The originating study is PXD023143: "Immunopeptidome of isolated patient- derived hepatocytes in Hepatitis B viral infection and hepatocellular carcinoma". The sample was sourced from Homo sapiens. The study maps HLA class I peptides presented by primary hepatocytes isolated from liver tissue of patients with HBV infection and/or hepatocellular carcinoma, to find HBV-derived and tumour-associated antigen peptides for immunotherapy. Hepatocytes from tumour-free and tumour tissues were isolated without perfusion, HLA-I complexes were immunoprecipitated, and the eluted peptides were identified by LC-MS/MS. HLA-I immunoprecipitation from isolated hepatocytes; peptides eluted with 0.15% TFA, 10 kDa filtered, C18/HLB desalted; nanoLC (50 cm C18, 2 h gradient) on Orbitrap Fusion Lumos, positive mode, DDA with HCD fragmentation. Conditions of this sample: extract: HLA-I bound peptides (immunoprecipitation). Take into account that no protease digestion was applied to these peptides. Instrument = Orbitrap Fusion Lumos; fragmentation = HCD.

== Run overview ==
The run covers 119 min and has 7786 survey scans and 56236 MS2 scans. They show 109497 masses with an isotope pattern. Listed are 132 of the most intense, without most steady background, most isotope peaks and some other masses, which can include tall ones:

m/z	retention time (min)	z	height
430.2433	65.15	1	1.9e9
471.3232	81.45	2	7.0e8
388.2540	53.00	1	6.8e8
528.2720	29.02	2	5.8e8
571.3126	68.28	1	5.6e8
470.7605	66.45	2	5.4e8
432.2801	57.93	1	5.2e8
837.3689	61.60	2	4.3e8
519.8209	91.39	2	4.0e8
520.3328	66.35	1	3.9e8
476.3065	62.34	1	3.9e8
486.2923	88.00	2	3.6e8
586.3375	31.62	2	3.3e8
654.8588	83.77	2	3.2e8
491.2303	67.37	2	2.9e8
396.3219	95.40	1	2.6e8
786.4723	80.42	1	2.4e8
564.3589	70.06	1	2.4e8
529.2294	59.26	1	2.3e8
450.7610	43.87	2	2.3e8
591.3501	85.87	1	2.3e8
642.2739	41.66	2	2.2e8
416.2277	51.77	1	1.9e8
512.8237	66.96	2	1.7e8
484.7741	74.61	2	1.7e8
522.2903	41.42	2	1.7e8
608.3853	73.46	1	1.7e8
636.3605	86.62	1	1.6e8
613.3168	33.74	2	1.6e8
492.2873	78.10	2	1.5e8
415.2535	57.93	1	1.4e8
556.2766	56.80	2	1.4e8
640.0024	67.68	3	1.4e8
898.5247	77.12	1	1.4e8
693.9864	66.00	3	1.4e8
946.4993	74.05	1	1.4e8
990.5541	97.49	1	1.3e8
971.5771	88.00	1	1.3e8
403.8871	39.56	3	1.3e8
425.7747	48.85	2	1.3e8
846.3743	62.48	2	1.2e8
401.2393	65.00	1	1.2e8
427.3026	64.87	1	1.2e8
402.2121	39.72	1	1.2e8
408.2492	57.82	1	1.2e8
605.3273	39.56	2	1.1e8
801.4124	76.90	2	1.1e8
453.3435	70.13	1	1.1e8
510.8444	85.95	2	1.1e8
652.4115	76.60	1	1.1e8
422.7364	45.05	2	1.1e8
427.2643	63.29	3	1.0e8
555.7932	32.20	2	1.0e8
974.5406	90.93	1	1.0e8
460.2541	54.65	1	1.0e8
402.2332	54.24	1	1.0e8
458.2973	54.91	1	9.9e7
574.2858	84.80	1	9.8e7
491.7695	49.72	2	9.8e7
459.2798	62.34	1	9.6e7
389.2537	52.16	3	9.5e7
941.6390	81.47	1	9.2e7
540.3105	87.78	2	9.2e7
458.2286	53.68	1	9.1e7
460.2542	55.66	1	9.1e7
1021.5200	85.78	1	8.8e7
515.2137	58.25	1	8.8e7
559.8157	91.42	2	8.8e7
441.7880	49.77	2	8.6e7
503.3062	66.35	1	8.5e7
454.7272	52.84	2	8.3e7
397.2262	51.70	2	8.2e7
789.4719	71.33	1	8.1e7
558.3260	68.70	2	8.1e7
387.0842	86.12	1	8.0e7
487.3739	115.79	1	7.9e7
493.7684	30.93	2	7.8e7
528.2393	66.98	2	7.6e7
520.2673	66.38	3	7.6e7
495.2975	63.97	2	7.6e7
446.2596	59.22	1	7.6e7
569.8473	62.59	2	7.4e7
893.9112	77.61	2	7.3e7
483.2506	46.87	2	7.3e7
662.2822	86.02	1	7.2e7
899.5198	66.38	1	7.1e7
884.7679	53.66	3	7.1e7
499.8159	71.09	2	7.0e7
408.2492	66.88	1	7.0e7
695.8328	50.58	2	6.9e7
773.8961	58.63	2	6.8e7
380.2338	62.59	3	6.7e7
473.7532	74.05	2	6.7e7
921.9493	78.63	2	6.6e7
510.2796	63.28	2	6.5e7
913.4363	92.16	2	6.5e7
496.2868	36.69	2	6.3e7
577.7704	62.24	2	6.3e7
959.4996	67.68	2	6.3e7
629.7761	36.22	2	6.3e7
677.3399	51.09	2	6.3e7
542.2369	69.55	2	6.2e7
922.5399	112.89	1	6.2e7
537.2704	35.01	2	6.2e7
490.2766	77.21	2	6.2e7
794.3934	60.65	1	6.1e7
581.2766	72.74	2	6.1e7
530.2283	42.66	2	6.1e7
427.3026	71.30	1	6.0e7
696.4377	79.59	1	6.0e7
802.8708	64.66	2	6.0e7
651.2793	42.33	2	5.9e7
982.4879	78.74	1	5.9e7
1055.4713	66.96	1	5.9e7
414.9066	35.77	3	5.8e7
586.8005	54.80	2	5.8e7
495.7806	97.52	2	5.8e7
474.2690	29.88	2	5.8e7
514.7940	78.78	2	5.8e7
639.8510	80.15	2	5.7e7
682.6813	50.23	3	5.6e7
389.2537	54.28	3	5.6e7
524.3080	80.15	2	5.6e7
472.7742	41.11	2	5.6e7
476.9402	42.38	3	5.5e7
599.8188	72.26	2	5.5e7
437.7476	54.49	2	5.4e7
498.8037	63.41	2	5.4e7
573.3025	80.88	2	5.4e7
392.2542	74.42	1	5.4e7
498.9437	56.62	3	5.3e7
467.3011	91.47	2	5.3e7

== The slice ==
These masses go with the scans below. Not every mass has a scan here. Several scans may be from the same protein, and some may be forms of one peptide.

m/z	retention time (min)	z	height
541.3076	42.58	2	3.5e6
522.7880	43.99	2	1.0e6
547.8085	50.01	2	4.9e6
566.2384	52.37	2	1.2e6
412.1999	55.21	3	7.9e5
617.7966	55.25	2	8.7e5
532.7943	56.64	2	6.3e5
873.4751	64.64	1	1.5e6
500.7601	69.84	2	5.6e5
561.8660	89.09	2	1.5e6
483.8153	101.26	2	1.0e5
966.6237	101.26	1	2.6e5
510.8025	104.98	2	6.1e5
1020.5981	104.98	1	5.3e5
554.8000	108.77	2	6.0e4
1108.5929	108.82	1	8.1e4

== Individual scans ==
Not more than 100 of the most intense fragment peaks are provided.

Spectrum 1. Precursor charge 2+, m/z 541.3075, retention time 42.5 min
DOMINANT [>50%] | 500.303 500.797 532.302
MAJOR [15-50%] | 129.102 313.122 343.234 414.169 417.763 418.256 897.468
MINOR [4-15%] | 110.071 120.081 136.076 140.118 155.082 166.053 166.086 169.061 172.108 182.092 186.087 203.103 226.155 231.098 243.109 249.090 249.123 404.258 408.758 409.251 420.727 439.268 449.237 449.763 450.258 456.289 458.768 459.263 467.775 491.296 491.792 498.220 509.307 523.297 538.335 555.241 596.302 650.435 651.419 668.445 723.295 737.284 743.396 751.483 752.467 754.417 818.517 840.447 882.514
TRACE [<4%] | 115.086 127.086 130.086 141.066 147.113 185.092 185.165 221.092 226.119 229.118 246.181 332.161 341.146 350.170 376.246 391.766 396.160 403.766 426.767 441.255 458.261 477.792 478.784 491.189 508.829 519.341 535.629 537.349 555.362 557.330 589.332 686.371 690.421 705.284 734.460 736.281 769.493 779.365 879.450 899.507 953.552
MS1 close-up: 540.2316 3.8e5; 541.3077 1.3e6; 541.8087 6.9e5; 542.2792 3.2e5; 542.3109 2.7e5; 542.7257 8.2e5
Match: QAKKVITM(+15.99)F
Confidence: 0.99
Other candidates: none
Source protein: X-ray repair cross-complementing protein 5 (XRCC5, P13010)
Labelled peaks: {"166.09": "y1 +F", "313.12": "y2 +M(+15.99)", "414.17": "y3 +T", "754.42": "y6 +KVI", "882.51": "y7 +K", "953.55": "y8 +A", "456.29": "b4", "555.36": "b5 +V", "668.45": "b6 +I", "769.49": "b7 +T", "458.77": "b8++ +M(+15.99)", "249.12": "y2-CH4SO", "350.17": "y3-CH4SO", "396.16": "y3-H2O", "690.42": "y6-CH4SO", "818.52": "y7-CH4SO", "182.09": "b2-H2O", "439.27": "b4-NH3", "537.35": "b5-H2O", "538.34": "b5-NH3", "650.44": "b6-H2O", "651.42": "b6-NH3", "751.48": "b7-H2O", "752.47": "b7-NH3", "376.25": "b7-H2O++", "899.51": "b8-NH3", "449.76": "b8-H2O++", "450.26": "b8-NH3++", "172.11": "a2", "509.31": "p-CH4SO++", "532.30": "p-H2O++", "120.08": "Imm-F"}

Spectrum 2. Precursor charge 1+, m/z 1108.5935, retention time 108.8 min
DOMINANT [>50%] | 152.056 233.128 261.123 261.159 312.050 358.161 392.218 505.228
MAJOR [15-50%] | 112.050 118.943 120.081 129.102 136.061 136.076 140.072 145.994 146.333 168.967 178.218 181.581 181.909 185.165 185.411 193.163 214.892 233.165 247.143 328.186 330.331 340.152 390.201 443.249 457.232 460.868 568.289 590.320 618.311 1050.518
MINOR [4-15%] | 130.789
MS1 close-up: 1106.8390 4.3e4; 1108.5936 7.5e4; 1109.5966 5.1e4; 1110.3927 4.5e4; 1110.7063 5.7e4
Match: FLEDLVPYL
Confidence: 0.99
Other candidates: none
Source protein: Conserved oligomeric Golgi complex subunit 8 (COG8, Q96MW5)
Labelled peaks: {"392.22": "y3 +PYL", "261.16": "b2 +FL", "390.20": "b3 +E", "505.23": "b4 +D", "618.31": "b5 +L", "233.17": "a2", "590.32": "a5", "328.19": "int(DLV)", "340.15": "int(LED-H2O)", "358.16": "int(LED)", "457.23": "int(EDLV)", "120.08": "Imm-F", "136.08": "Imm-Y"}

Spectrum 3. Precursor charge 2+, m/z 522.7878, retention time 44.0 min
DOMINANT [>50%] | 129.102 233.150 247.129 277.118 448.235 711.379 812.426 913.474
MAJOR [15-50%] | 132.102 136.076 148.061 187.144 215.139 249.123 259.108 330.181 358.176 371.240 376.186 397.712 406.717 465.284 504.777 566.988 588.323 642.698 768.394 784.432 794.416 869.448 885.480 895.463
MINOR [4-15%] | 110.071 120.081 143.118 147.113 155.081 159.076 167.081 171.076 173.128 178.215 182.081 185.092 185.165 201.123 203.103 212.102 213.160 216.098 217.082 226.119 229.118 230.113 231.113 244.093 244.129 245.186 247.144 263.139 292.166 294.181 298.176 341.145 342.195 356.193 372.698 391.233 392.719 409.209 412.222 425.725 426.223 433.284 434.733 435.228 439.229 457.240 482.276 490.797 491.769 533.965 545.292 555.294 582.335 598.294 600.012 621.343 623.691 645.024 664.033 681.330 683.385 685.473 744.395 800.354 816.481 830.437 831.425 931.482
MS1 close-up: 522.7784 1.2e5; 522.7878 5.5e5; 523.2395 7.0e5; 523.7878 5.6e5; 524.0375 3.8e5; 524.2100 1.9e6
Match: LTRPNETTI
Confidence: 0.99
Other candidates: none
Source protein: C-X-C motif chemokine 16 (CXCL16, Q9H2A7)
Labelled peaks: {"132.10": "y1 +I", "233.15": "y2 +T", "830.44": "y7", "931.48": "y8 +T", "215.14": "b2 +LT", "371.24": "b3 +R", "582.34": "b5 +PN", "711.38": "b6 +E", "356.19": "b6++", "812.43": "b7 +T", "406.72": "b7++", "913.47": "b8 +T", "457.24": "b8++", "794.42": "b7-H2O", "397.71": "b7-H2O++", "895.46": "b8-H2O", "448.24": "b8-H2O++", "187.14": "a2", "683.39": "a6", "784.43": "a7", "885.48": "a8", "341.15": "int(PNE)"}

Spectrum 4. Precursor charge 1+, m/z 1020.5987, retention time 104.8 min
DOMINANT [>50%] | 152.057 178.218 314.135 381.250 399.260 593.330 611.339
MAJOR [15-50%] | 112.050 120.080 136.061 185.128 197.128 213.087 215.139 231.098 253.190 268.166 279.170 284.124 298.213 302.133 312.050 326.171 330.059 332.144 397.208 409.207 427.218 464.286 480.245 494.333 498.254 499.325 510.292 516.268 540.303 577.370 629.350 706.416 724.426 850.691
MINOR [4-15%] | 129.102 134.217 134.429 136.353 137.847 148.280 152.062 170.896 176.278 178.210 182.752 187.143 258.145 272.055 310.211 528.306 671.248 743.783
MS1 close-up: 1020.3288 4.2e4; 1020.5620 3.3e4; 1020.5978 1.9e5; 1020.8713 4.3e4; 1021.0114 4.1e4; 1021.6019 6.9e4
Match: ALLTETIFL
Confidence: 0.99
Other candidates: none
Source protein: Leucine-rich repeat serine/threonine-protein kinase 2 (LRRK2, Q5S007)
Labelled peaks: {"279.17": "y2 +FL", "185.13": "b2 +AL", "298.21": "b3 +L", "399.26": "b4 +T", "528.31": "b5 +E", "629.35": "b6 +T", "381.25": "b4-H2O", "510.29": "b5-H2O", "611.34": "b6-H2O", "724.43": "b7-H2O", "314.14": "int(TET-H2O)", "332.14": "int(TET)", "120.08": "Imm-F"}

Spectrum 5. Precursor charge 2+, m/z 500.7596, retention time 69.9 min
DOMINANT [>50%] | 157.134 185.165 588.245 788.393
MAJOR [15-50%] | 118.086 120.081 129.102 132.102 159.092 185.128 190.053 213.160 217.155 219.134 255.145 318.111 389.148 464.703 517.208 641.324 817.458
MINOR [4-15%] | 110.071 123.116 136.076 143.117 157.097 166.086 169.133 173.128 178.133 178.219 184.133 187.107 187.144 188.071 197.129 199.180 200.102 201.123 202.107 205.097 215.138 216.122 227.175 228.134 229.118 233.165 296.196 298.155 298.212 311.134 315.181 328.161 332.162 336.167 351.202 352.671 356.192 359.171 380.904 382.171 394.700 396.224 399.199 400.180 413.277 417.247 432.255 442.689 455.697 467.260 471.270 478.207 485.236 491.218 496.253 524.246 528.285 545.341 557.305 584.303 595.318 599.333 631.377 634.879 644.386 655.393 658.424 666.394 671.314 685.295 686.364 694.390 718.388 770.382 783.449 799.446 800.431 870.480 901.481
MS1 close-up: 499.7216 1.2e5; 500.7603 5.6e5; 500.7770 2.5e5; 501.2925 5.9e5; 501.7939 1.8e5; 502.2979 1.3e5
Match: (+42.01)-M(+15.99)QAQAPVVV
Confidence: 0.99
Other candidates: none
Source protein: Placenta-specific gene 8 protein (PLAC8, Q9NZF1)
Labelled peaks: {"118.09": "y1 +V", "217.16": "y2 +V", "413.28": "y4 +PV", "190.05": "b1 +(+42.01)-M(+15.99)", "318.11": "b2 +Q", "389.15": "b3 +A", "517.21": "b4 +Q", "588.25": "b5 +A", "685.30": "b6 +P", "298.21": "y3-H2O", "524.25": "b5-CH4SO", "296.20": "int(PVV)", "328.16": "int(QAQ)", "396.22": "int(QAPV)", "399.20": "int(QAQA)"}

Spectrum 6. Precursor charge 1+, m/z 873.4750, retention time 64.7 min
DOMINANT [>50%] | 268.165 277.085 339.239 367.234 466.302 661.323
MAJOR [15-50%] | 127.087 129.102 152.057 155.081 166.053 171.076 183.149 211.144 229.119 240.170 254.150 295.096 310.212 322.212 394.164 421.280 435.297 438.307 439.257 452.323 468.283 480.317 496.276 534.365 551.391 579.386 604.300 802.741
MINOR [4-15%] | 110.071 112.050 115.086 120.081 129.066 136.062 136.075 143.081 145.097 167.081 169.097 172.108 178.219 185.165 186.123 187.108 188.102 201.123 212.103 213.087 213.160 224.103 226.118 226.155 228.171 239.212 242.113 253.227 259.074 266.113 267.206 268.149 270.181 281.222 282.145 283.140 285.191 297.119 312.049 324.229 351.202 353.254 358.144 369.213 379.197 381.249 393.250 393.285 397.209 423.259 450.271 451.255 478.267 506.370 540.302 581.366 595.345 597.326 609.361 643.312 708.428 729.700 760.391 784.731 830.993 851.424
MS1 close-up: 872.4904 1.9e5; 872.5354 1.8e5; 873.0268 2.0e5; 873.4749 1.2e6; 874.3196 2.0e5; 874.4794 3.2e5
Match: IVGPLVEM(+15.99)
Confidence: 0.99
Other candidates: none
Source protein: E3 ubiquitin-protein ligase makorin-1 (MKRN1, Q9UHC7) (or a close relative)
Labelled peaks: {"166.05": "y1 +M(+15.99)", "295.10": "y2 +E", "394.16": "y3 +V", "604.30": "y5 +PL", "661.32": "y6 +G", "760.39": "y7 +V", "213.16": "b2 +IV", "270.18": "b3 +G", "367.23": "b4 +P", "480.32": "b5 +L", "579.39": "b6 +V", "708.43": "b7 +E", "277.09": "y2-H2O", "540.30": "y5-CH4SO", "597.33": "y6-CH4SO", "643.31": "y6-H2O", "185.17": "a2", "339.24": "a4", "452.32": "a5", "551.39": "a6", "254.15": "int(VGP)", "268.17": "int(GPL)", "310.21": "int(PLV)", "439.26": "int(PLVE)"}

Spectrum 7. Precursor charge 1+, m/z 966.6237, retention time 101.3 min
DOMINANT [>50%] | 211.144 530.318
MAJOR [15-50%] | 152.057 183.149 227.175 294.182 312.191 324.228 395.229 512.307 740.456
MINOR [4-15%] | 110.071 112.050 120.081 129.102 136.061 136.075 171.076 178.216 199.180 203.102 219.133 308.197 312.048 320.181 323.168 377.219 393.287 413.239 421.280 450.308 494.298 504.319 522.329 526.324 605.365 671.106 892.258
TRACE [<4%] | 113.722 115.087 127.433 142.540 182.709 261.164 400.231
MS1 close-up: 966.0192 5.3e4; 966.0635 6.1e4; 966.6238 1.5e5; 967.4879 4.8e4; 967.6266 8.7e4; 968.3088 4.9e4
Match: LLPLPLTTV
Confidence: 0.99
Other candidates: none
Source protein: Syndecan-3 (SDC3, O75056)
Labelled peaks: {"219.13": "y2 +TV", "320.18": "y3 +T", "530.32": "y5 +PL", "740.46": "y7 +PL", "227.18": "b2 +LL", "324.23": "b3 +P", "512.31": "y5-H2O", "199.18": "a2", "294.18": "int(PLT-H2O)", "308.20": "int(PLP)", "312.19": "int(PLT)", "413.24": "int(PLTT)", "421.28": "int(LPLP)", "522.33": "int(PLPLT)"}

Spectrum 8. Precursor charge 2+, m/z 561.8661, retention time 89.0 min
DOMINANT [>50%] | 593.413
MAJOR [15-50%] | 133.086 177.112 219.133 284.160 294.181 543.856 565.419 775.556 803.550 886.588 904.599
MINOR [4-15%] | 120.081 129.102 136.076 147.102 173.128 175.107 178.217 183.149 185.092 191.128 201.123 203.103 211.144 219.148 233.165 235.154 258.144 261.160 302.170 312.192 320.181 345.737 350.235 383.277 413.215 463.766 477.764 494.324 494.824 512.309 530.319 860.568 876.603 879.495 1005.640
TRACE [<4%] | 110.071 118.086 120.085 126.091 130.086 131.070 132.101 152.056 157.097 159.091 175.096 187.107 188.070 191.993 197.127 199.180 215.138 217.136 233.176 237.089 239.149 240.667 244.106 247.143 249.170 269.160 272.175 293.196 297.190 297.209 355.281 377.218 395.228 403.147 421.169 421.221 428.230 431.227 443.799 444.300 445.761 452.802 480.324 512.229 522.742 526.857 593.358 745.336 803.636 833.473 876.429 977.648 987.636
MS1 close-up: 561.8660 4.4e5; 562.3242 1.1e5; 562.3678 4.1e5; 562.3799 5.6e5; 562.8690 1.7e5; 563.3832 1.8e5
Relative to scan 7, the neutral mass is about 156.10 Da heavier. Shared peaks include scan 7's y2, y3 and y5. Moved by the same mass: scan 7's b2 to 383.28 (b3 here), b3 to 480.32 (b4 here).
Match: RLLPLPLTTV
Confidence: 0.99
Other candidates: none
Source protein: Syndecan-3 (SDC3, O75056)
Labelled peaks: {"118.09": "y1 +V", "219.13": "y2 +T", "320.18": "y3 +T", "530.32": "y5 +PL", "383.28": "b3 +RLL", "480.32": "b4 +P", "593.41": "b5 +L", "297.21": "b5++", "345.74": "b6++ +P", "803.55": "b7 +L", "904.60": "b8 +T", "452.80": "b8++", "1005.64": "b9 +T", "201.12": "y2-H2O", "302.17": "y3-H2O", "512.31": "y5-H2O", "886.59": "b8-H2O", "443.80": "b8-H2O++", "987.64": "b9-H2O", "494.32": "b9-H2O++", "355.28": "a3", "565.42": "a5", "775.56": "a7", "876.60": "a8", "977.65": "a9", "175.11": "int(TT-CO)", "183.15": "int(LP-CO)", "185.09": "int(TT-H2O)", "197.13": "int(LT-H2O)", "203.10": "int(TT)", "211.14": "int(LP)", "215.14": "int(LT)", "294.18": "int(PLT-H2O)", "312.19": "int(PLT)", "494.82": "b9-H2O++ iso1"}

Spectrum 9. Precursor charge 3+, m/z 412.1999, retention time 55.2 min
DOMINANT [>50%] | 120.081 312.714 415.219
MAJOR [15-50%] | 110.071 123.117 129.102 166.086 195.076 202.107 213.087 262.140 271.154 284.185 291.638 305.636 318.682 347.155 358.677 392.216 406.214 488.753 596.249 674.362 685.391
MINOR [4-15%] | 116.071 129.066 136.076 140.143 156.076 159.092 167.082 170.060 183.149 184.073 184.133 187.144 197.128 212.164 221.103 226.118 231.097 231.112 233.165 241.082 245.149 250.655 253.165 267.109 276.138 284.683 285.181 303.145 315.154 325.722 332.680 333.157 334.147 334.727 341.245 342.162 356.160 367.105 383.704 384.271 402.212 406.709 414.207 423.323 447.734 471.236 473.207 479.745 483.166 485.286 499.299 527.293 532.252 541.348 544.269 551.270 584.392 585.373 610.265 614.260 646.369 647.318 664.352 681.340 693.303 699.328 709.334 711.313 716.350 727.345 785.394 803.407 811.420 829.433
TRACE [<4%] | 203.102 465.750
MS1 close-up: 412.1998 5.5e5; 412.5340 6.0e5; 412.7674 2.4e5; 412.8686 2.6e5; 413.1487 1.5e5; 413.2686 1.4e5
Match: EEFLRQEHF
Confidence: 0.99
Other candidates: none
Source protein: 2'-5'-oligoadenylate synthase-like protein (OASL, Q15646)
Labelled peaks: {"166.09": "y1 +F", "303.15": "y2 +H", "716.35": "y5 +RQE", "358.68": "y5++", "829.43": "y6 +L", "415.22": "y6++", "488.75": "y7++ +F", "803.41": "b6", "811.42": "y6-H2O", "406.21": "y6-H2O++", "406.71": "y6-NH3++", "479.75": "y7-H2O++", "544.27": "y8-H2O++", "241.08": "b2-H2O", "785.39": "b6-H2O", "231.10": "a2", "414.21": "int(RQE)", "527.29": "int(LRQE)", "551.27": "int(RQEH)", "110.07": "Imm-H", "120.08": "Imm-F"}

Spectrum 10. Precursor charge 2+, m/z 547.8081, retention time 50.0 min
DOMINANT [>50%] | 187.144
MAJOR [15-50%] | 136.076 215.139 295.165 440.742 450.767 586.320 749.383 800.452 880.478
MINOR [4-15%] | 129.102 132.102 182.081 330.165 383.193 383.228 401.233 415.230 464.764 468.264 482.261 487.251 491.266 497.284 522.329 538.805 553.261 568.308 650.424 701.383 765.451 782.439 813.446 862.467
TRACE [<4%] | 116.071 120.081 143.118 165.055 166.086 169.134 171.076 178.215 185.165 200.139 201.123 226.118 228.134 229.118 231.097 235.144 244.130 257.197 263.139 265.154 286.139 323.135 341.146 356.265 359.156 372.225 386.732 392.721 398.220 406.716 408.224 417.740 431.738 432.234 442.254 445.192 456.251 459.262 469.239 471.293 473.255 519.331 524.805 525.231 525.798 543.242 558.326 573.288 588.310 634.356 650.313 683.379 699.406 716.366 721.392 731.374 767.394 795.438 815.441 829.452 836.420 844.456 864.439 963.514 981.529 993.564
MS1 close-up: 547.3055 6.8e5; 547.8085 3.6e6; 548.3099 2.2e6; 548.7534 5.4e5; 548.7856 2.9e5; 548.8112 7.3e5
Match: TLDDKKVYL
Confidence: 0.99
Other candidates: none
Source protein: Coiled-coil domain-containing protein 93 (CCDC93, Q567U6)
Labelled peaks: {"132.10": "y1 +L", "295.17": "y2 +Y", "522.33": "y4 +KV", "650.42": "y5 +K", "765.45": "y6 +D", "383.23": "y6++", "880.48": "y7 +D", "440.74": "y7++", "993.56": "y8 +L", "497.28": "y8++", "215.14": "b2 +TL", "330.17": "b3 +D", "445.19": "b4 +D", "573.29": "b5 +K", "701.38": "b6 +K", "800.45": "b7 +V", "963.51": "b8 +Y", "482.26": "b8++", "862.47": "y7-H2O", "431.74": "y7-H2O++", "432.23": "y7-NH3++", "683.38": "b6-H2O", "782.44": "b7-H2O", "473.26": "b8-H2O++", "187.14": "a2", "538.81": "p-H2O++", "201.12": "int(LD-CO)", "229.12": "int(LD)", "235.14": "int(VY-CO)", "244.13": "int(DK)", "257.20": "int(KK)", "263.14": "int(VY)", "356.27": "int(KKV)", "359.16": "int(DDK)", "372.23": "int(DKK)", "471.29": "int(DKKV)", "487.25": "int(DDKK)", "519.33": "int(KKVY)", "136.08": "Imm-Y"}

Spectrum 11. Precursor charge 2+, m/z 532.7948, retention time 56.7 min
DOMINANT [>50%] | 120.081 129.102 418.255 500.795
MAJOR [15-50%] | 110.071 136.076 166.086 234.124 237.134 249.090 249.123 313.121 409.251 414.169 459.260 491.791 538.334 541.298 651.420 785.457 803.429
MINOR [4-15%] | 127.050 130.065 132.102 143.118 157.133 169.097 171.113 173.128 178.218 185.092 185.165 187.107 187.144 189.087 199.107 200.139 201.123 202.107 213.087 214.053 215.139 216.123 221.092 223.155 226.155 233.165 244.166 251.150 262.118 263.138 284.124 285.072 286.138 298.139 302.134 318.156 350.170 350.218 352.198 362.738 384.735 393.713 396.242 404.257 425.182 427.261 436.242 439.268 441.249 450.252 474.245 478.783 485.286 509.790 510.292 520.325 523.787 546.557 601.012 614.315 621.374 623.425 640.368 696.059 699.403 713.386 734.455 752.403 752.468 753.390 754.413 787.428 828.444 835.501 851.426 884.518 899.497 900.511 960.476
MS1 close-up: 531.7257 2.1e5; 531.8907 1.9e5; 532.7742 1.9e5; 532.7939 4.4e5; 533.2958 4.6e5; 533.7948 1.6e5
Relative to scan 1, the neutral mass is about 17.03 Da lighter. The peaks in common include that scan's y1, y2, y3 and y6. Moved by the same mass, divided by the ion's charge: that scan's b4 to 439.27, b5 to 538.33, b6 to 651.42, b7 to 752.47, b8++ to 450.25.
Match: (-17.03)-QAKKVITM(+15.99)F
Confidence: 0.99
Other candidates: none
Source protein: X-ray repair cross-complementing protein 5 (XRCC5, P13010)
Labelled peaks: {"166.09": "y1 +F", "313.12": "y2 +M(+15.99)", "414.17": "y3 +T", "754.41": "y6 +KVI", "439.27": "b4", "538.33": "b5 +V", "651.42": "b6 +I", "752.47": "b7 +T", "899.50": "b8 +M(+15.99)", "450.25": "b8++", "249.12": "y2-CH4SO", "350.17": "y3-CH4SO", "520.33": "b5-H2O", "734.46": "b7-H2O", "835.50": "b8-CH4SO", "441.25": "b8-H2O++", "623.43": "a6", "500.80": "p-CH4SO++", "523.79": "p-H2O++", "120.08": "Imm-F"}

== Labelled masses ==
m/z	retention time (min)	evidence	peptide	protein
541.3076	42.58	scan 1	QAKKVITM(+15.99)F	XRCC5
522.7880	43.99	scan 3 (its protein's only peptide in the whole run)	LTRPNETTI	CXCL16 (rests on one peptide)
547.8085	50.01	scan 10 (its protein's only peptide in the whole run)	TLDDKKVYL	CCDC93 (rests on one peptide)
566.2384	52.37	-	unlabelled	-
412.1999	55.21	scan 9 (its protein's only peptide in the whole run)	EEFLRQEHF	OASL (rests on one peptide)
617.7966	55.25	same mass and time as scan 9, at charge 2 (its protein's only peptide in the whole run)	EEFLRQEHF	OASL (rests on one peptide)
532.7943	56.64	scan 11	(-17.03)-QAKKVITM(+15.99)F	XRCC5
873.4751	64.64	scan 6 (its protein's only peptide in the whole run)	IVGPLVEM(+15.99)	MKRN1 (or a close relative) (rests on one peptide)
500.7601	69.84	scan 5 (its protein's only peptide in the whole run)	(+42.01)-M(+15.99)QAQAPVVV	PLAC8 (rests on one peptide)
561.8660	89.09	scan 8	RLLPLPLTTV	SDC3
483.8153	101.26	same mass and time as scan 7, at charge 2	LLPLPLTTV	SDC3
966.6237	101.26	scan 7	LLPLPLTTV	SDC3
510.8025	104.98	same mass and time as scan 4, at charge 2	ALLTETIFL	LRRK2
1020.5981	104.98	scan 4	ALLTETIFL	LRRK2
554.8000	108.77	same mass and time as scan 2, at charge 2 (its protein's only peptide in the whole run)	FLEDLVPYL	COG8 (rests on one peptide)
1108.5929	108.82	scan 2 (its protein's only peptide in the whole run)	FLEDLVPYL	COG8 (rests on one peptide)

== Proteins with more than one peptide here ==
- Scans 7 and 8: 2 peptides of Syndecan-3 (SDC3, O75056). These scans cover residues 210-219 of its 442 residues.